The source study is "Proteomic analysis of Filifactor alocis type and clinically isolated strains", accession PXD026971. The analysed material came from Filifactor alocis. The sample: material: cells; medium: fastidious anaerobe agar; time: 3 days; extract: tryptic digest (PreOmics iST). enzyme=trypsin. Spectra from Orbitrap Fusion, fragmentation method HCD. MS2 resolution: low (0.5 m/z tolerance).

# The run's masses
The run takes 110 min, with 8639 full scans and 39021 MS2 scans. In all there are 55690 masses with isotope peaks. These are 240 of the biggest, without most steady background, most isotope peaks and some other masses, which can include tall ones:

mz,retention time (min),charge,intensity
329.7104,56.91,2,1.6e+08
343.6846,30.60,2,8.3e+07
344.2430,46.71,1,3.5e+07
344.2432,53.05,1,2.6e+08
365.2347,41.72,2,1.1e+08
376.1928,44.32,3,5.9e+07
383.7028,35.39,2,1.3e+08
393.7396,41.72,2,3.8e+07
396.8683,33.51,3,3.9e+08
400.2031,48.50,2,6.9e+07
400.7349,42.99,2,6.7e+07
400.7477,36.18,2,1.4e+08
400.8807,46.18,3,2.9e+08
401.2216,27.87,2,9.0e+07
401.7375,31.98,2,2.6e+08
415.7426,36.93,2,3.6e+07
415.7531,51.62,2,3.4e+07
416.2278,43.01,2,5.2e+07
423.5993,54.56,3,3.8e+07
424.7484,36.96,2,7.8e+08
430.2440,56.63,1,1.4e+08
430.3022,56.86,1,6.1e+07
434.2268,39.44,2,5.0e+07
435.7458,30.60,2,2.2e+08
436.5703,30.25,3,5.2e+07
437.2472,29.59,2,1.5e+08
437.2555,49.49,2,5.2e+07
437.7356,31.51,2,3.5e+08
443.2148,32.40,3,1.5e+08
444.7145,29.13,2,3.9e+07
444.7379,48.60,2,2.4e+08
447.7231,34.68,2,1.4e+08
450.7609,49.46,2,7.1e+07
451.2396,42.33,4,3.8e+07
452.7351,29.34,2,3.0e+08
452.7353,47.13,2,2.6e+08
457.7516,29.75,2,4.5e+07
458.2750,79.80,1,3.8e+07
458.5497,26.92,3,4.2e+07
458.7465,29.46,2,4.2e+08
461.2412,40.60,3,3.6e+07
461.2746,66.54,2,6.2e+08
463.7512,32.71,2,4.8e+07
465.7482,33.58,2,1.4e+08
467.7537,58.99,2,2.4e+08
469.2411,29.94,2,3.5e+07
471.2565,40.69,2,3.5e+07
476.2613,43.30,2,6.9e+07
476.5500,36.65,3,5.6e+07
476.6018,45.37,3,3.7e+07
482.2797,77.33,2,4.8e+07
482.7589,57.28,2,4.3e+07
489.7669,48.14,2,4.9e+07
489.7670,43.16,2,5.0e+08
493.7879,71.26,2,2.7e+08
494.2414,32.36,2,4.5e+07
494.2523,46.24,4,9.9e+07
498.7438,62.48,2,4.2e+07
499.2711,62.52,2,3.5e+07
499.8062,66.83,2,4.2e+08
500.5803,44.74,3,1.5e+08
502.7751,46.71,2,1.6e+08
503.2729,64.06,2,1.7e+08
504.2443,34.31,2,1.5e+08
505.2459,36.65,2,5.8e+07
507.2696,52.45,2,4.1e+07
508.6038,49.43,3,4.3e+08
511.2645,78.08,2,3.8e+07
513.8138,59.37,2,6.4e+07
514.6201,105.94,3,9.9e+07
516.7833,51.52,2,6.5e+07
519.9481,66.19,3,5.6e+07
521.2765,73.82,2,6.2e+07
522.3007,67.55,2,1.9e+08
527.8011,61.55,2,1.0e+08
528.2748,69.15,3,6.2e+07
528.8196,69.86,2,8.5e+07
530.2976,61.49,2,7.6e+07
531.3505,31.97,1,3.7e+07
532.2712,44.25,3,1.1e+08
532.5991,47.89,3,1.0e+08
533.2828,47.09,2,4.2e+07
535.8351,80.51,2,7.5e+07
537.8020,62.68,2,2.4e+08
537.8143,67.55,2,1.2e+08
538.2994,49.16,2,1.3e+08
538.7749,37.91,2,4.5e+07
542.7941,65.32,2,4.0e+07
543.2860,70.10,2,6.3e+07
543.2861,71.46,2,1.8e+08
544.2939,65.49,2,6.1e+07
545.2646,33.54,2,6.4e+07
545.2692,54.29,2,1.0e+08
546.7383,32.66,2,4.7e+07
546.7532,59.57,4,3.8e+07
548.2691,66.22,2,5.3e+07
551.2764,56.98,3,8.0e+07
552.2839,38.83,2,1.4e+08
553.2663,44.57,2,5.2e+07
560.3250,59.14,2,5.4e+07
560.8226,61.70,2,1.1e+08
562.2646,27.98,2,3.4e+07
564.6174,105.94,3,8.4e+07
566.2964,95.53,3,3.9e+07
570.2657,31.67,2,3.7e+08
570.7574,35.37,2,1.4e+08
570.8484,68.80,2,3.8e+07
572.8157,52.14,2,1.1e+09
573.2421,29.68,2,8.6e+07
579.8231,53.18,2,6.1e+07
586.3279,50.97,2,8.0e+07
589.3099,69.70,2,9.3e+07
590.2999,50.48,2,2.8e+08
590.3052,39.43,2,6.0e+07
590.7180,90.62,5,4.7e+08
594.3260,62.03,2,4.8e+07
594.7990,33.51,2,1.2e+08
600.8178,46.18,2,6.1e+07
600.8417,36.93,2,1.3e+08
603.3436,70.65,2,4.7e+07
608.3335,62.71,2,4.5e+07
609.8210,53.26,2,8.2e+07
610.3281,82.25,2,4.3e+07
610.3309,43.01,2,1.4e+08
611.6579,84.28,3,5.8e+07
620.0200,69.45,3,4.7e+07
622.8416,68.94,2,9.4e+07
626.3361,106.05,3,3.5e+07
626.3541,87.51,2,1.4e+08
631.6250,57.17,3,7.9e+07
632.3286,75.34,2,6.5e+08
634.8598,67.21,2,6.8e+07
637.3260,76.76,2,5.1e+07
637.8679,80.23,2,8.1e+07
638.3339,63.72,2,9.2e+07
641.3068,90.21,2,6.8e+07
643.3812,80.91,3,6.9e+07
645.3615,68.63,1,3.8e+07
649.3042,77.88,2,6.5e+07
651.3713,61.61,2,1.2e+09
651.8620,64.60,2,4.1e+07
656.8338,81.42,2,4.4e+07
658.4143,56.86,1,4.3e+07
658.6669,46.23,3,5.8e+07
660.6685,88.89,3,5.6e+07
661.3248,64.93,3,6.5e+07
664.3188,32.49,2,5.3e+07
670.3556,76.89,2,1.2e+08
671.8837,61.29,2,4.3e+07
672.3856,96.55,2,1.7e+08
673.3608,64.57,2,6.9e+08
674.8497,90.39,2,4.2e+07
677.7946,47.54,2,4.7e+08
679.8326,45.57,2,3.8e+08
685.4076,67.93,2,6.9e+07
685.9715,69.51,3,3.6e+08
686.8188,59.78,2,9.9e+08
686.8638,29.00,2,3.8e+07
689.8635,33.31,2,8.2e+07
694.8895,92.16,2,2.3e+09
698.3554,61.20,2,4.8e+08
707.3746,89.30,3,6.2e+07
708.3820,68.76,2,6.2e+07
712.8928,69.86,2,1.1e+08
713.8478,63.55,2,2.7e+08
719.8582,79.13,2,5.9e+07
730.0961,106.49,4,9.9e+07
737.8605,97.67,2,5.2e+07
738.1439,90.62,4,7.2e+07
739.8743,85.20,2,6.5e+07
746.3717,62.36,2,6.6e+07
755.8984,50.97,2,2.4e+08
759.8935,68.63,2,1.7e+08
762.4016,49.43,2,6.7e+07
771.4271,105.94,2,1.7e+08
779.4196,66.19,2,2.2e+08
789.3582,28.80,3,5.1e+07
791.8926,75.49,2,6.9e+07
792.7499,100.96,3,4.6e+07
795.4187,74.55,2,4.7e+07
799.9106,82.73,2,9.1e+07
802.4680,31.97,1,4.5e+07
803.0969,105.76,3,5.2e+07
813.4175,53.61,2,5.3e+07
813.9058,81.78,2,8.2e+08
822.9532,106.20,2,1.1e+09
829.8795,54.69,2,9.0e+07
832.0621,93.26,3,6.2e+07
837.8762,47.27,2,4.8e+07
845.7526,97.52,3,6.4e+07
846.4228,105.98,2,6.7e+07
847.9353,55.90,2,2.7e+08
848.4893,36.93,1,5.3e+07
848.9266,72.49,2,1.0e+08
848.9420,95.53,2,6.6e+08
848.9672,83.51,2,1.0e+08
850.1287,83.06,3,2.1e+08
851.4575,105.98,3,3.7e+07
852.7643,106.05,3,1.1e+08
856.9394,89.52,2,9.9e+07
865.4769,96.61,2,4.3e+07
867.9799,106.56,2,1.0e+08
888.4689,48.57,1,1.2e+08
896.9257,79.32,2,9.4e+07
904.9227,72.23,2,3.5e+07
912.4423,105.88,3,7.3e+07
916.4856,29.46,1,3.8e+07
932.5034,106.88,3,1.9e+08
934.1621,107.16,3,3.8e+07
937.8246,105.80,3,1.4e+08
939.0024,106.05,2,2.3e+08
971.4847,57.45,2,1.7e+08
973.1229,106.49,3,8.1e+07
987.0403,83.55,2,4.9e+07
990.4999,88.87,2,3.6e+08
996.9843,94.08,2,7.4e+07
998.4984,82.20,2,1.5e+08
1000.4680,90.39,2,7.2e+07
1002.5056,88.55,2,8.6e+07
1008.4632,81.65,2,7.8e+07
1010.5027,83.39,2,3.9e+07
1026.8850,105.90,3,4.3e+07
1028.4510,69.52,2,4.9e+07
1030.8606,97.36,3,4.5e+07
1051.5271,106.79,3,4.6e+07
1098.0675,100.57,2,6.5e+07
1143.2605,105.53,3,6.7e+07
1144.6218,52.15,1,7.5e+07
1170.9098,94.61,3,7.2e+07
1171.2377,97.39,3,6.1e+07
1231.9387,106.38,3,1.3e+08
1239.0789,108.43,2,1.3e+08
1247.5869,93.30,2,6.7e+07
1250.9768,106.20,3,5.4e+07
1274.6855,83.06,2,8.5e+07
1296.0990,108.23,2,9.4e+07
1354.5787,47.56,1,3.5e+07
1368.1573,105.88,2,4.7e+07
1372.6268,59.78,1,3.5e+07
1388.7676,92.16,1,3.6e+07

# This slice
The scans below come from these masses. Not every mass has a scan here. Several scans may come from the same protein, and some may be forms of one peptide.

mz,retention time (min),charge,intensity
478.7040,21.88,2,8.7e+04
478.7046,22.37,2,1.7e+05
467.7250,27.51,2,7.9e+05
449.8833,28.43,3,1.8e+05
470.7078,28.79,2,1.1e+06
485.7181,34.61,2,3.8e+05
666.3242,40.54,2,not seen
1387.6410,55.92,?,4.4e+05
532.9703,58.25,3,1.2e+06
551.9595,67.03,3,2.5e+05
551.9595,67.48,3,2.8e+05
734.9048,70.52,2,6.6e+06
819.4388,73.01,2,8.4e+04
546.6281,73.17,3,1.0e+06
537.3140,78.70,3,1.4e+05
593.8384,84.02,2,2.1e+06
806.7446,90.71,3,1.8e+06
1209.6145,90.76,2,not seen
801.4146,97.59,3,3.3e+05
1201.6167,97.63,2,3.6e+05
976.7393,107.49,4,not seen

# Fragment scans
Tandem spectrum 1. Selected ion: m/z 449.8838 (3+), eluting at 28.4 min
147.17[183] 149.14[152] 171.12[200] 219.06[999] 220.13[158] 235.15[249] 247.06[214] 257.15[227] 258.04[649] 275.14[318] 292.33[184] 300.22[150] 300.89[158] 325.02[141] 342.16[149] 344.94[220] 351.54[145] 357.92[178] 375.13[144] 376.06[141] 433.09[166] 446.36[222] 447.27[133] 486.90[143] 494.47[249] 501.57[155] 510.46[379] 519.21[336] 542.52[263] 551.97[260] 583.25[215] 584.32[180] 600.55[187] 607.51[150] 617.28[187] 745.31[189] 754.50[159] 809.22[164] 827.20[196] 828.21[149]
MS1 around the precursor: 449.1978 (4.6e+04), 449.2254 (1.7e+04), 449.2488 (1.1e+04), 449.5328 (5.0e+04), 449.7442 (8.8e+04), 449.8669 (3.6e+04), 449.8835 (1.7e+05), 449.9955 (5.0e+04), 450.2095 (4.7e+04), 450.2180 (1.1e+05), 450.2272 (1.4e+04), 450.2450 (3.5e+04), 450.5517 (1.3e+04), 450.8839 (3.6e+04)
ID: FVEAM[+15.9949]HNLDQK
Confidence: confident
Fragment assignments: y1+ (147.17), a2+ (219.06), b2+ (247.06), y2-H2O+ (257.15), y2-NH3+ (258.04), y2+ (275.14), y8+++ (325.02), y8++ (486.90), y5+ (617.28), y6+ (754.50)

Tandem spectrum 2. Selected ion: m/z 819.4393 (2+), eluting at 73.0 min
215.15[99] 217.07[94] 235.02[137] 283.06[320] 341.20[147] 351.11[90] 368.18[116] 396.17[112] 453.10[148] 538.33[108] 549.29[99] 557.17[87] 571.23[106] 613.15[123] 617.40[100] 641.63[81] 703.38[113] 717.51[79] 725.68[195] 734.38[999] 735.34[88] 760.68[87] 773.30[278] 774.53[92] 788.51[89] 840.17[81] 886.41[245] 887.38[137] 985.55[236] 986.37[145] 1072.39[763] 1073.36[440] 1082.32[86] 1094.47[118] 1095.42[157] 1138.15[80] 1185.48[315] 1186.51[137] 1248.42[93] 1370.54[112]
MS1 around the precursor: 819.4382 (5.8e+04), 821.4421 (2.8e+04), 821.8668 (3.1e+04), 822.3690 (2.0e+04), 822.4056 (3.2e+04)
ID: GLPNAISVIAMTEHGK
Confidence: confident
Fragment assignments: y3+ (341.20), b5+ (453.10), a6+ (538.33), b6-NH3+ (549.29), y5+ (571.23), y14++ or b8-H2O+ (734.38), y7+ (773.30), y8+ (886.41), y8+ isotope (887.38), y9+ (985.55), y9+ isotope (986.37), y10+ (1072.39), y10+ isotope (1073.36), y11+ (1185.48), y11+ isotope (1186.51), y13+ (1370.54)

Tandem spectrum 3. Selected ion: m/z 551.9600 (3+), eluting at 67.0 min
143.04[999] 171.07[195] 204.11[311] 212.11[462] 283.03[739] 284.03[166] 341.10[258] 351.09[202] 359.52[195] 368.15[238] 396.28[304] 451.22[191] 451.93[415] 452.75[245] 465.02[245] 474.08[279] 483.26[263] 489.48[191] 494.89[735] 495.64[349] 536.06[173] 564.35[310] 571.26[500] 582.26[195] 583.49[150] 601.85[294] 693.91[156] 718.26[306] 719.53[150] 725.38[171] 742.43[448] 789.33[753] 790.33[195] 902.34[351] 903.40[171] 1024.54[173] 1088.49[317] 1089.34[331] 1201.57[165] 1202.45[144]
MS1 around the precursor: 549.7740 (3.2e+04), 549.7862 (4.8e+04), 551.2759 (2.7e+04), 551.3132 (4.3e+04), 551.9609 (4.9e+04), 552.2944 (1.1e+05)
Against scan 2, the neutral mass is about 15.99 Da heavier. Shared peaks include that scan's y3+ and y5+. Moved by the same mass: that scan's y7+ to 789.33, y8+ to 902.34, y10+ to 1088.49, y11+ to 1201.57.
ID: GLPNAISVIAM[+15.9949]TEHGK
Confidence: confident
Fragment assignments: a2+ (143.04), b2+ (171.07), y2+ (204.11), y3+ (341.10), y6++ (359.52), b8-H2O++ or b8-NH3++ (368.15), y8++ (451.93), y14+++ (495.64), y5+ (571.26), y13++ (693.91), y6+ (718.26), y14++ (742.43), y7+ (789.33), y7+ isotope (790.33), y8+ (902.34), y8+ isotope (903.40), y10+ (1088.49), y11+ (1201.57), y11+ isotope (1202.45)

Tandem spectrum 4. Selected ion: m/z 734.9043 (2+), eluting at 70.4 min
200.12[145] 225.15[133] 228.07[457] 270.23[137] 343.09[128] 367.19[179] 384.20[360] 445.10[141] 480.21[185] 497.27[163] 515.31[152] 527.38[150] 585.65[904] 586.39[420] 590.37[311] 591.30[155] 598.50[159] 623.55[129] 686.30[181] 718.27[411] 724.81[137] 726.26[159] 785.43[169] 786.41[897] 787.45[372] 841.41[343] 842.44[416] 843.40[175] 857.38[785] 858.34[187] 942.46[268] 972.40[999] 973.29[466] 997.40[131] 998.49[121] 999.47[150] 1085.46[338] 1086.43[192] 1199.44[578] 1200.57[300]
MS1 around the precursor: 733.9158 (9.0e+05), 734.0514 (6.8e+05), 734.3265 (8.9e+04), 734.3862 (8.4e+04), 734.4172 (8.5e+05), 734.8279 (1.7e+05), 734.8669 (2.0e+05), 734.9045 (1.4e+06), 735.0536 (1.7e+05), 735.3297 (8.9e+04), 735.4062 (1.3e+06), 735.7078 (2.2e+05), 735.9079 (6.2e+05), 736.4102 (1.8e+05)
ID: GVINLDAPVSENLK
Confidence: probable
Fragment assignments: b3+ (270.23), b4-NH3+ (367.19), b4+ (384.20), b5-NH3+ (480.21), b5+ (497.27), y5+ (590.37), y5+ isotope (591.30), y7+ (786.41), y7+ isotope (787.45), y8+ (857.38), y8+ isotope (858.34), y9+ (972.40), y9+ isotope (973.29), y10+ (1085.46), y10+ isotope (1086.43), y11+ (1199.44), y11+ isotope (1200.57)

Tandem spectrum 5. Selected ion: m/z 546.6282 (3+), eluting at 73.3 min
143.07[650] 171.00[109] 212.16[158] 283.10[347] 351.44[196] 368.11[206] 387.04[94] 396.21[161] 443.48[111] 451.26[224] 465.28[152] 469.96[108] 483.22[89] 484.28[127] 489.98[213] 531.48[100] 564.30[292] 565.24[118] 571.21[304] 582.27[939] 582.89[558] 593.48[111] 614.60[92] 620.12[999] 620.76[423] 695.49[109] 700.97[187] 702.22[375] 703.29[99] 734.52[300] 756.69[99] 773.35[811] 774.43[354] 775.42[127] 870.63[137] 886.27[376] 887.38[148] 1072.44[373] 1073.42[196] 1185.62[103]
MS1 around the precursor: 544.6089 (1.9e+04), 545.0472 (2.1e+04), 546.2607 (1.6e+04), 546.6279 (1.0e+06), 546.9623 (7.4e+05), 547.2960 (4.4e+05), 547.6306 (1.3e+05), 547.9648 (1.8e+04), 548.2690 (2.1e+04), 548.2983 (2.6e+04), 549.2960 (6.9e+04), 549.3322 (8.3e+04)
The same neutral mass as scan 2, at another charge and at about the same time. Recurring here: that scan's y5+, y7+, y8+, y10+ and y11+.
ID: GLPNAISVIAMTEHGK
Confidence: confident
Fragment assignments: a2+ (143.07), b2+ (171.00), b8-H2O++ or b8-NH3++ (368.11), y7++ (387.04), y8++ (443.48), y14+++ (489.98), y5+ (571.21), y11++ (593.48), y6+ (702.22), y6+ isotope (703.29), y14++ (734.52), y7+ (773.35), y7+ isotope (774.43), y8+ (886.27), y8+ isotope (887.38), y10+ (1072.44), y10+ isotope (1073.42), y11+ (1185.62)

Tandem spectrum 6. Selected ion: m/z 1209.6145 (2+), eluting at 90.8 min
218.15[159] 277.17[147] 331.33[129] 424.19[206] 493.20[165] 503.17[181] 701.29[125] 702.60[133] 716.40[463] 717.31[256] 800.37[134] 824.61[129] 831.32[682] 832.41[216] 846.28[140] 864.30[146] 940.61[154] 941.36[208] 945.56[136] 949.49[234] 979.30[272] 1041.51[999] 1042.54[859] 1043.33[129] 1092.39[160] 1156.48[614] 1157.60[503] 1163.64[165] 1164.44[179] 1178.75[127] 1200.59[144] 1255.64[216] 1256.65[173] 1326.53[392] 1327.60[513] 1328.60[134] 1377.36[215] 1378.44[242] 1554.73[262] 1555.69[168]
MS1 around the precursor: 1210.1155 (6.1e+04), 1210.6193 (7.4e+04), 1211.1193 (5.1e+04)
ID: VGSGYGPM[+15.9949]VDIAVDPIDGTNLIAK
Confidence: probable
Fragment assignments: y2+ (218.15), y3+ (331.33), a6+ (493.20), b6-H2O+ (503.17), y7+ (716.40), y7+ isotope (717.31), y8+ (831.32), y8+ isotope (832.41), b9-H2O+ (846.28), b9+ (864.30), y18-H2O++ (940.61), y18++ (949.49), b10+ (979.30), y10+ (1041.51), b11+ (1092.39), y11+ (1156.48), y11+ isotope (1157.60), p-H2O++ (1200.59), y12+ (1255.64), y12+ isotope (1256.65), y13+ (1326.53), y15+ (1554.73), y15+ isotope (1555.69)

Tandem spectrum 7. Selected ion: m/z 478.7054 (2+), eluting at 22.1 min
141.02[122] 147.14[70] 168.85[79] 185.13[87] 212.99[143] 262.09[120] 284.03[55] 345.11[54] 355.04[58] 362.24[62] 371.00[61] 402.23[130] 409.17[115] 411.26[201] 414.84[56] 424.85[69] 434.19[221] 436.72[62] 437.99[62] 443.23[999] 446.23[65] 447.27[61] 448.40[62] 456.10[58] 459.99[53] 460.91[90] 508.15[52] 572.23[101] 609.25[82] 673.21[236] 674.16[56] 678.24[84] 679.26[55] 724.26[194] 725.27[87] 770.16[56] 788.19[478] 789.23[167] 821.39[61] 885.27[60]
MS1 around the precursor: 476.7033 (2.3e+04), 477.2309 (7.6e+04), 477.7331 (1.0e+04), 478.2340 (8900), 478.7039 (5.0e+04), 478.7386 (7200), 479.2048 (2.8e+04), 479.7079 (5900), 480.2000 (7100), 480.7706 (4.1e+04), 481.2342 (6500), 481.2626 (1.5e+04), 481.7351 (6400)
ID: APDTYM[+15.9949]DK
Confidence: confident
Fragment assignments: a2+ (141.02), y1+ (147.14), y2+ (262.09), b3+ (284.03), y3+ (409.17), y7-H2O++ (434.19), y7++ (443.23), y4+ (572.23), y5+ (673.21), y5+ isotope (674.16), y6+ (788.19), y6+ isotope (789.23), y7+ (885.27)

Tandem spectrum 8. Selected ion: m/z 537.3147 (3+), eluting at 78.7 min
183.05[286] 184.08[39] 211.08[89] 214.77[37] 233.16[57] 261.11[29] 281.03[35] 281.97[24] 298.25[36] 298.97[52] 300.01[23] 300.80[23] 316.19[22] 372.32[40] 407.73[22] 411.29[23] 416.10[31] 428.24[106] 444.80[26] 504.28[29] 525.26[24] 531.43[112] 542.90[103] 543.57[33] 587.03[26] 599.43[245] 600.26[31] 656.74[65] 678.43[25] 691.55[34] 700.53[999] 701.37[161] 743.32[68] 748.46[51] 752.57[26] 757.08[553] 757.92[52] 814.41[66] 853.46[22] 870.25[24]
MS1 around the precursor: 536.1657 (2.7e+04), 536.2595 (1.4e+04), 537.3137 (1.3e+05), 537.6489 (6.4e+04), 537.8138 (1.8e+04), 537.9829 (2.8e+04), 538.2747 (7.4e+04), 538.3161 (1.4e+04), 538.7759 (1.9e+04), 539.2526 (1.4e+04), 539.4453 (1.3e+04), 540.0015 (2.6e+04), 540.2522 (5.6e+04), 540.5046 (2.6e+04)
ID: PLSDLTLTILDRPR
Confidence: confident
Fragment assignments: a2+ (183.05), b2+ (211.08), b3+ (298.25), y3-NH3+ (411.29), y3+ (428.24), p-H2O+++ (531.43), y9++ (542.90), y10++ (599.43), y12++ (700.53), y13++ (757.08)

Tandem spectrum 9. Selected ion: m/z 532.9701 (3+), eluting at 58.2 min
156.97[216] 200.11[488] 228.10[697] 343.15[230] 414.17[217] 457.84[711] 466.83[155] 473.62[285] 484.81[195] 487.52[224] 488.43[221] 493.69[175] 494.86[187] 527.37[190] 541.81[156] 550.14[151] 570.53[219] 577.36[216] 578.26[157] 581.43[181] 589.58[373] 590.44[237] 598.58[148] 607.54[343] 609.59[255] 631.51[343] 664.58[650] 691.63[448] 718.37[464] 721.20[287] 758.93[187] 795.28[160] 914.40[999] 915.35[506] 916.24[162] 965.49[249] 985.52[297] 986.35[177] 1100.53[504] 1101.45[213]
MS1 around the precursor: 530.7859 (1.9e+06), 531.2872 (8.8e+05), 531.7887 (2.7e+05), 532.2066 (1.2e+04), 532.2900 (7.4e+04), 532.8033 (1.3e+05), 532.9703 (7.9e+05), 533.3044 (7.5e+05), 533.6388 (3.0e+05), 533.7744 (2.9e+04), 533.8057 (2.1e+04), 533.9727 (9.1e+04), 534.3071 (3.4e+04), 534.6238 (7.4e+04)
Against scan 4, this peptide measures about 128.09 Da heavier. Moved by the same mass: that scan's y5+ to 718.37 (y6+ here), y7+ to 914.40 (y8+ here), y8+ to 985.52 (y9+ here), y9+ to 1100.53 (y10+ here).
ID: GVINLDAPVSENLKK
Confidence: confident
Fragment assignments: b2+ (156.97), y8++ (457.84), y9++ (493.69), y10-H2O++ (541.81), y11++ (607.54), y5+ (631.51), y12++ (664.58), y6+ (718.37), y13++ (721.20), y8+ (914.40), y8+ isotope (915.35), y9+ (985.52), y9+ isotope (986.35), y10+ (1100.53), y10+ isotope (1101.45)

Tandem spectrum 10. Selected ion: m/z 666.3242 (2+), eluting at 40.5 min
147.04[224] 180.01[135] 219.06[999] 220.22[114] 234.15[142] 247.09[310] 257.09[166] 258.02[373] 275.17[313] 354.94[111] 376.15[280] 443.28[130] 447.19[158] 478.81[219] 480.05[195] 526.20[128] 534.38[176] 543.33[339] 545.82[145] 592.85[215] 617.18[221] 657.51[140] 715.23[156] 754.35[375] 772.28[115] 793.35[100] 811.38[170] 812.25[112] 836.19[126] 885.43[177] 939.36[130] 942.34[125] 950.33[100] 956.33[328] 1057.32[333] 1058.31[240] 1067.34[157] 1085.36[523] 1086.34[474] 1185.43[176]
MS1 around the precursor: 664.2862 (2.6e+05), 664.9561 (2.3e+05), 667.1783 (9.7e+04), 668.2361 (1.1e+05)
Compared with scan 1, the neutral mass is about 16.00 Da lighter. The peaks in common include that scan's b2+, y1+, y2+, y5+ and y6+. Shifted by that mass, divided by the ion's charge: scan 1's y8++ to 478.81.
ID: FVEAMHNLDQK
Confidence: confident
Fragment assignments: y1+ (147.04), a2+ (219.06), b2+ (247.09), y2-H2O+ (257.09), y2+ (275.17), b3+ (376.15), y7++ (443.28), b4+ (447.19), y8++ (478.81), y9-H2O++ (534.38), y9++ (543.33), y10++ (592.85), y5+ (617.18), p-H2O++ (657.51), b6+ (715.23), y6+ (754.35), b7-H2O+ (811.38), y7+ (885.43), y8-NH3+ (939.36), b8+ (942.34), y8+ (956.33), b9+ (1057.32), b9+ isotope (1058.31), y9-H2O+ (1067.34), y9+ (1085.36), b10+ (1185.43)

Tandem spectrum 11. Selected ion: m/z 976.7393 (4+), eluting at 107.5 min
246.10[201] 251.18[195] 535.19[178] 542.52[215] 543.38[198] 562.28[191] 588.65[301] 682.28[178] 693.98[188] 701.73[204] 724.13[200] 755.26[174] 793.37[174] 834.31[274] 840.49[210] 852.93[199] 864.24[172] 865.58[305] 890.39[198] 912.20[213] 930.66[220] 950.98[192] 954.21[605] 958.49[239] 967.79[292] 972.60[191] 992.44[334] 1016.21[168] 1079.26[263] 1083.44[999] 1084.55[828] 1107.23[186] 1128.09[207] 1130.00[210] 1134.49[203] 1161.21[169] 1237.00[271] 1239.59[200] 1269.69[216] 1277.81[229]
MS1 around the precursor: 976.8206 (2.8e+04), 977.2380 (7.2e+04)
ID: MFNEGDVAAGIATC[+57.0215]FPDTGVDILLGAGGAPEGVITAAAVR
Confidence: possible
Fragment assignments: a2+ (251.18), y11++ (542.52), y6+ (588.65), y7+ (701.73), b7+ (793.37), p-H2O++++ (972.60), b10+ (992.44), y11+ (1083.44), y11+ isotope (1084.55), b13+ (1277.81)

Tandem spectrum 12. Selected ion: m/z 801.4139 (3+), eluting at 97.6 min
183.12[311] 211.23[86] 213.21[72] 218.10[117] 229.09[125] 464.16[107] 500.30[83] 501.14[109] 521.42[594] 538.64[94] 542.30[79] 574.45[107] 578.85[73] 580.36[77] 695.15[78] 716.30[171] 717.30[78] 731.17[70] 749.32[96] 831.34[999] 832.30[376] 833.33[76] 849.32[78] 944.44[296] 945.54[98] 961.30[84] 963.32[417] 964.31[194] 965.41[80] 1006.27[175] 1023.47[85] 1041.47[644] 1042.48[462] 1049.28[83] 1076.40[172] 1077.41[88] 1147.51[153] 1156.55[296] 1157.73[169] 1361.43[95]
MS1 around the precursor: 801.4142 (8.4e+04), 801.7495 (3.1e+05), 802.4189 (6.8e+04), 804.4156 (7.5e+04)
Against scan 6, the neutral mass is about 15.99 Da lighter. Shared peaks include scan 6's y2+, y7+, y8+, y10+ and y11+. Moved by the same mass: scan 6's b10+ to 963.32, b11+ to 1076.40.
ID: VGSGYGPMVDIAVDPIDGTNLIAK
Confidence: confident
Fragment assignments: y2+ (218.10), b5+ (464.16), y10++ (521.42), b11++ (538.64), b12++ (574.45), y11++ (578.85), y7+ (716.30), y7+ isotope (717.30), b8-H2O+ (731.17), b8+ (749.32), y8+ (831.34), y8+ isotope (832.30), y9+ (944.44), y9+ isotope (945.54), b10+ (963.32), b10+ isotope (964.31), y10-H2O+ (1023.47), y10+ (1041.47), y10+ isotope (1042.48), b11+ (1076.40), b11+ isotope (1077.41), b12+ (1147.51), y11+ (1156.55), y11+ isotope (1157.73), b14+ (1361.43)

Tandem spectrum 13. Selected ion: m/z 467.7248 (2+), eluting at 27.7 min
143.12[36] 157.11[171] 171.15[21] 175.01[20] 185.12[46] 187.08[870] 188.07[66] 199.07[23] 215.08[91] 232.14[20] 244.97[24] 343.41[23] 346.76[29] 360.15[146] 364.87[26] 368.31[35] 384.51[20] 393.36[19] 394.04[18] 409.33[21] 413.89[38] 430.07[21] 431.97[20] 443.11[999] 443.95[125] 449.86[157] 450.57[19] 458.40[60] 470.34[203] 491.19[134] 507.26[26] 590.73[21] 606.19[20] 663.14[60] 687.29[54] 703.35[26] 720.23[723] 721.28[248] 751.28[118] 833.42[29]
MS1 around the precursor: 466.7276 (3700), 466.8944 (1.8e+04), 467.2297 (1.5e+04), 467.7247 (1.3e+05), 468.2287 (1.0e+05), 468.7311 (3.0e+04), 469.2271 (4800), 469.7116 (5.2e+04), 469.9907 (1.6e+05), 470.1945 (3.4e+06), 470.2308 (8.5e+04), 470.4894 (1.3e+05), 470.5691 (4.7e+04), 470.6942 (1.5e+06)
ID: TLGGDMQGR
Confidence: confident
Fragment assignments: y1-H2O+ (157.11), y1+ (175.01), a2+ (187.08), b2+ (215.08), y2+ (232.14), y3+ (360.15), y4+ (491.19), y5+ (606.19), y6+ (663.14), b7+ (703.35), y7+ (720.23), y7+ isotope (721.28), y8+ (833.42)

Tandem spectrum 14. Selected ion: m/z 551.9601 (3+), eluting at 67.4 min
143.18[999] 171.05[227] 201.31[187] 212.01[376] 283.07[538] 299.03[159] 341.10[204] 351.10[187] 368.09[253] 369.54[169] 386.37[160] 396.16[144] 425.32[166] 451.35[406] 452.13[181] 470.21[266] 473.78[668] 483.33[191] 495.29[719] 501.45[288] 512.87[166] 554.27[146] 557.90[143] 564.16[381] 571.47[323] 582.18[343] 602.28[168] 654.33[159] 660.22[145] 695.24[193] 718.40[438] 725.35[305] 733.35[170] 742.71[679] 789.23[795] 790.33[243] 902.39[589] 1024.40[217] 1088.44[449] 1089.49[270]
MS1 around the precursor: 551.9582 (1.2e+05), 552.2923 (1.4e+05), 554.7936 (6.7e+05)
The same precursor as scan 3 and at about the same time. The peaks in common include scan 3's b2+, y3+, y6+, y7+, y8+, y10+, y14++ and y14+++.
ID: GLPNAISVIAM[+15.9949]TEHGK
Confidence: confident
Fragment assignments: a2+ (143.18), b2+ (171.05), y3+ (341.10), y4+ (470.21), y14+++ (495.29), y9++ (501.45), y5-NH3+ (554.27), y6+ (718.40), y14-H2O++ (733.35), y14++ (742.71), y7+ (789.23), y7+ isotope (790.33), y8+ (902.39), y10+ (1088.44), y10+ isotope (1089.49)

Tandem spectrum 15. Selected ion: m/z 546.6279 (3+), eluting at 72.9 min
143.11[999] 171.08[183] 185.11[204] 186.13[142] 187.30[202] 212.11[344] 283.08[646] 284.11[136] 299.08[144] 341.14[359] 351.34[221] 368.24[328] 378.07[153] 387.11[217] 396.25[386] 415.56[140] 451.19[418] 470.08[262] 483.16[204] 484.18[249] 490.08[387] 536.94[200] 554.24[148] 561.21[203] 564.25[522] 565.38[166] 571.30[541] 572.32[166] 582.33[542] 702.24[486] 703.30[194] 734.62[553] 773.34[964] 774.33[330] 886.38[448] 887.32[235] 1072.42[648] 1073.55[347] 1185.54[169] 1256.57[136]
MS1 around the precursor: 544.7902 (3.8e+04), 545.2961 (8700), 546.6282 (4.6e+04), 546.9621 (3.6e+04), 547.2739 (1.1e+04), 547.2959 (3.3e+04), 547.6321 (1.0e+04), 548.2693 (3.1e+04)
Same precursor as scan 5 and at about the same time. Recurring here: scan 5's y6+, y7+, y7++, y8+, y10+, y11+, y14++ and y14+++.
ID: GLPNAISVIAMTEHGK
Confidence: confident
Fragment assignments: a2+ (143.11), b2+ (171.08), y3+ (341.14), y7++ (387.11), y11+++ (396.25), y4+ (470.08), y9-H2O++ or y14-H2O+++ (484.18), y14+++ (490.08), y10++ (536.94), y5-NH3+ (554.24), y5+ (571.30), y5+ isotope (572.32), y6+ (702.24), y6+ isotope (703.30), y14++ (734.62), y7+ (773.34), y7+ isotope (774.33), y8+ (886.38), y8+ isotope (887.32), y10+ (1072.42), y10+ isotope (1073.55), y11+ (1185.54), y12+ (1256.57)

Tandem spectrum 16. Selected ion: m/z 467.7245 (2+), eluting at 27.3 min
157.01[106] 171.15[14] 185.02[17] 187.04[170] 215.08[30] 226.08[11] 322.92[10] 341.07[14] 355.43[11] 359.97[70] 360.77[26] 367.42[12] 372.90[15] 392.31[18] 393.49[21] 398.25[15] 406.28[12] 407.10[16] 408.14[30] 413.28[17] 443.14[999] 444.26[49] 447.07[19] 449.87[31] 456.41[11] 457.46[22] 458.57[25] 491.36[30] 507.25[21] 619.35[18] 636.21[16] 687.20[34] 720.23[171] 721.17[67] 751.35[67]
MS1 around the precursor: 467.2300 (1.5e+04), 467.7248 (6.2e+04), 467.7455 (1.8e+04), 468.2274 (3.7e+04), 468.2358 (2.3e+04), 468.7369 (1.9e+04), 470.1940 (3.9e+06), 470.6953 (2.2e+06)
Same precursor as scan 13 and at about the same time. Shared peaks include scan 13's y3+, y4+ and y7+.
ID: TLGGDMQGR
Confidence: probable
Fragment assignments: y1-H2O+ (157.01), a2+ (187.04), y3+ (359.97), y8-H2O++ (408.14), y4+ (491.36), y7+ (720.23), y7+ isotope (721.17)

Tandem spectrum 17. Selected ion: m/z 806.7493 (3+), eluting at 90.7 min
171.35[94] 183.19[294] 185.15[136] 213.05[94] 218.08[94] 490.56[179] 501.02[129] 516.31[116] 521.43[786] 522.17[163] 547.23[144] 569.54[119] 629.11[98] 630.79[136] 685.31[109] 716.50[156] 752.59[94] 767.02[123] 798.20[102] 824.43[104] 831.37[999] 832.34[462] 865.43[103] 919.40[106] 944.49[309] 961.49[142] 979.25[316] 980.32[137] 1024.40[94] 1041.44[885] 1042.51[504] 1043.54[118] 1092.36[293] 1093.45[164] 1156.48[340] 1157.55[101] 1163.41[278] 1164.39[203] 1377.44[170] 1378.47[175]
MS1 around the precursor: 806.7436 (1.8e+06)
Same neutral mass as scan 6, in a different charge state and at about the same time. Shared peaks include scan 6's b10+, b11+, y2+, y7+, y8+, y10+ and y11+.
ID: VGSGYGPM[+15.9949]VDIAVDPIDGTNLIAK
Confidence: probable
Fragment assignments: y2+ (218.08), y10++ (521.43), y7+ (716.50), y8+ (831.37), y8+ isotope (832.34), y9+ (944.49), b10+ (979.25), b10+ isotope (980.32), y10-NH3+ (1024.40), y10+ (1041.44), y10+ isotope (1042.51), b11+ (1092.36), b11+ isotope (1093.45), y11+ (1156.48), y11+ isotope (1157.55), b12+ (1163.41), b12+ isotope (1164.39), b14+ (1377.44), b14+ isotope (1378.47)

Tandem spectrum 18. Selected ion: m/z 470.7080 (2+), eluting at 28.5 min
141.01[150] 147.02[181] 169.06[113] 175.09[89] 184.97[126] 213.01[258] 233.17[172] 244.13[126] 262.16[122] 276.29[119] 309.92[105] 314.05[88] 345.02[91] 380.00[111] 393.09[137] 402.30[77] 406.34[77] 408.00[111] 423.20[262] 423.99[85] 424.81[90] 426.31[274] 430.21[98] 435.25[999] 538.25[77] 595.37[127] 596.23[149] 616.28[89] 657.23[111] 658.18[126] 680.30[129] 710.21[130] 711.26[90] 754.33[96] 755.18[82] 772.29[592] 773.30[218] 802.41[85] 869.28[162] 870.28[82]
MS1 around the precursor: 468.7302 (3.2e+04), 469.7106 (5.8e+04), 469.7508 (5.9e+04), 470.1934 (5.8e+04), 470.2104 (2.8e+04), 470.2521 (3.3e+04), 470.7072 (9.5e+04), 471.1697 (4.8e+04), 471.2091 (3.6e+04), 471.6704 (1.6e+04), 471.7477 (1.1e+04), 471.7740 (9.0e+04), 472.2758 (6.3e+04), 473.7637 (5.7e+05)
Against scan 7, the neutral mass is about 15.99 Da lighter. Recurring here: that scan's y1+ and y2+. Shifted by that mass, divided by the ion's charge: scan 7's y3+ to 393.09, y5+ to 657.23, y6+ to 772.29, y7+ to 869.28, y7++ to 435.25.
ID: APDTYMDK
Confidence: confident
Fragment assignments: a2+ (141.01), y1+ (147.02), b2+ (169.06), y2+ (262.16), y3+ (393.09), y7++ (435.25), y4-H2O+ (538.25), y5+ (657.23), y6+ (772.29), y6+ isotope (773.30), y7+ (869.28), y7+ isotope (870.28)

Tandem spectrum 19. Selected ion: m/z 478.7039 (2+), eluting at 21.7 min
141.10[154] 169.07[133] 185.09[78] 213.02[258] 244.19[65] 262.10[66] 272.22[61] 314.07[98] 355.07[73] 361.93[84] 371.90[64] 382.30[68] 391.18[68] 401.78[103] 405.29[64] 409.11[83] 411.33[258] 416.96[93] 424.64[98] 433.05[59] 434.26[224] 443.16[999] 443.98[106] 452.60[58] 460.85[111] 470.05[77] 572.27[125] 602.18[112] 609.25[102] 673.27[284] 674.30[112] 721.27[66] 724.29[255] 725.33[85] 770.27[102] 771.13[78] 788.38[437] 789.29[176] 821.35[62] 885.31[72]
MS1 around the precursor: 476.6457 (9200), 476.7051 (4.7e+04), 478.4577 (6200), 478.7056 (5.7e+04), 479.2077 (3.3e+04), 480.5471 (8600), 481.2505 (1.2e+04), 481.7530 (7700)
Same precursor as scan 7 and at about the same time. Shared peaks include that scan's y2+, y3+, y4+, y5+, y6+, y7+ and y7++.
ID: APDTYM[+15.9949]DK
Confidence: confident
Fragment assignments: a2+ (141.10), b2+ (169.07), y2-H2O+ (244.19), y2+ (262.10), y3-H2O+ (391.18), y3+ (409.11), y7-H2O++ (434.26), y7++ (443.16), y4+ (572.27), y5+ (673.27), y5+ isotope (674.30), y6-H2O+ (770.27), y6+ (788.38), y6+ isotope (789.29), y7+ (885.31)

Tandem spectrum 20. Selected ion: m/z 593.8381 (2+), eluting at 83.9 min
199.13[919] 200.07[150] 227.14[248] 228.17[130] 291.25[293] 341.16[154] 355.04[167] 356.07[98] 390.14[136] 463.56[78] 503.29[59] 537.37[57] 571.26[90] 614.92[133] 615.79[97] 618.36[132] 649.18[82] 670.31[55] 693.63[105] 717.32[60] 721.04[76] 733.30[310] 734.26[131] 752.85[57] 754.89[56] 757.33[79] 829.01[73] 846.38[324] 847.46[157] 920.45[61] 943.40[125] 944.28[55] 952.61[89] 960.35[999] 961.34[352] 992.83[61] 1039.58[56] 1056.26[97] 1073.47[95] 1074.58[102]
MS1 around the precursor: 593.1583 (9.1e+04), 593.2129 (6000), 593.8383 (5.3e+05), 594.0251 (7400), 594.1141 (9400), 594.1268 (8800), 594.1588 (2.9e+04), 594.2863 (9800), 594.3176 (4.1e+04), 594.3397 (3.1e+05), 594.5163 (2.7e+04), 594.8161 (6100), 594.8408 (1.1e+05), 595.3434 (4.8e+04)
ID: LLNLDDLVSGK
Confidence: confident
Fragment assignments: a2+ (199.13), b2+ (227.14), y3+ (291.25), b3+ (341.16), y4+ (390.14), y5+ (503.29), y10++ (537.37), y6+ (618.36), y7+ (733.30), y7+ isotope (734.26), y8+ (846.38), y8+ isotope (847.46), y9-NH3+ (943.40), y9-NH3+ isotope (944.28), y9+ (960.35), y9+ isotope (961.34), y10+ (1073.47)

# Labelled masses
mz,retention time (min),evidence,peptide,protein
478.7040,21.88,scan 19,APDTYM[+15.9949]DK,glpX
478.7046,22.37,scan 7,APDTYM[+15.9949]DK,glpX
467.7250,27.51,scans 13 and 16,TLGGDMQGR,glpX
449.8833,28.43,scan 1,FVEAM[+15.9949]HNLDQK,glpX
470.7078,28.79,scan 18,APDTYMDK,glpX
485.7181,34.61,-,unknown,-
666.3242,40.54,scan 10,FVEAMHNLDQK,glpX
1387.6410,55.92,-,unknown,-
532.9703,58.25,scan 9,GVINLDAPVSENLKK,glpX
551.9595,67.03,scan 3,GLPNAISVIAM[+15.9949]TEHGK,glpX
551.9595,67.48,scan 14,GLPNAISVIAM[+15.9949]TEHGK,glpX
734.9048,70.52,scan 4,GVINLDAPVSENLK,glpX
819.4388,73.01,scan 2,GLPNAISVIAMTEHGK,glpX
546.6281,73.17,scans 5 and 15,GLPNAISVIAMTEHGK,glpX
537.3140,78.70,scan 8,PLSDLTLTILDRPR,glpX
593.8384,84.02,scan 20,LLNLDDLVSGK,glpX
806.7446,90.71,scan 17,VGSGYGPM[+15.9949]VDIAVDPIDGTNLIAK,glpX
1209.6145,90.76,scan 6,VGSGYGPM[+15.9949]VDIAVDPIDGTNLIAK,glpX
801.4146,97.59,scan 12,VGSGYGPMVDIAVDPIDGTNLIAK,glpX
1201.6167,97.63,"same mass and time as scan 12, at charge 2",VGSGYGPMVDIAVDPIDGTNLIAK,glpX
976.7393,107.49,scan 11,MFNEGDVAAGIATC[+57.0215]FPDTGVDILLGAGGAPEGVITAAAVR (uncertain),"glpX, if the peptide is right"

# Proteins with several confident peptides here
- Scans 1, 2, 3, 4, 5, 6, 7, 8, 9, 10, 12, 13, 14, 15, 16, 17, 18, 19 and 20: 9 peptides of Fructose-1,6-bisphosphatase (glpX, D6GTZ3). These scans cover residues 72-111, 115-122, 131-145, 153-166, 223-231, 257-267 and 309-319 of its 327 residues. Scan 11 may belong here too.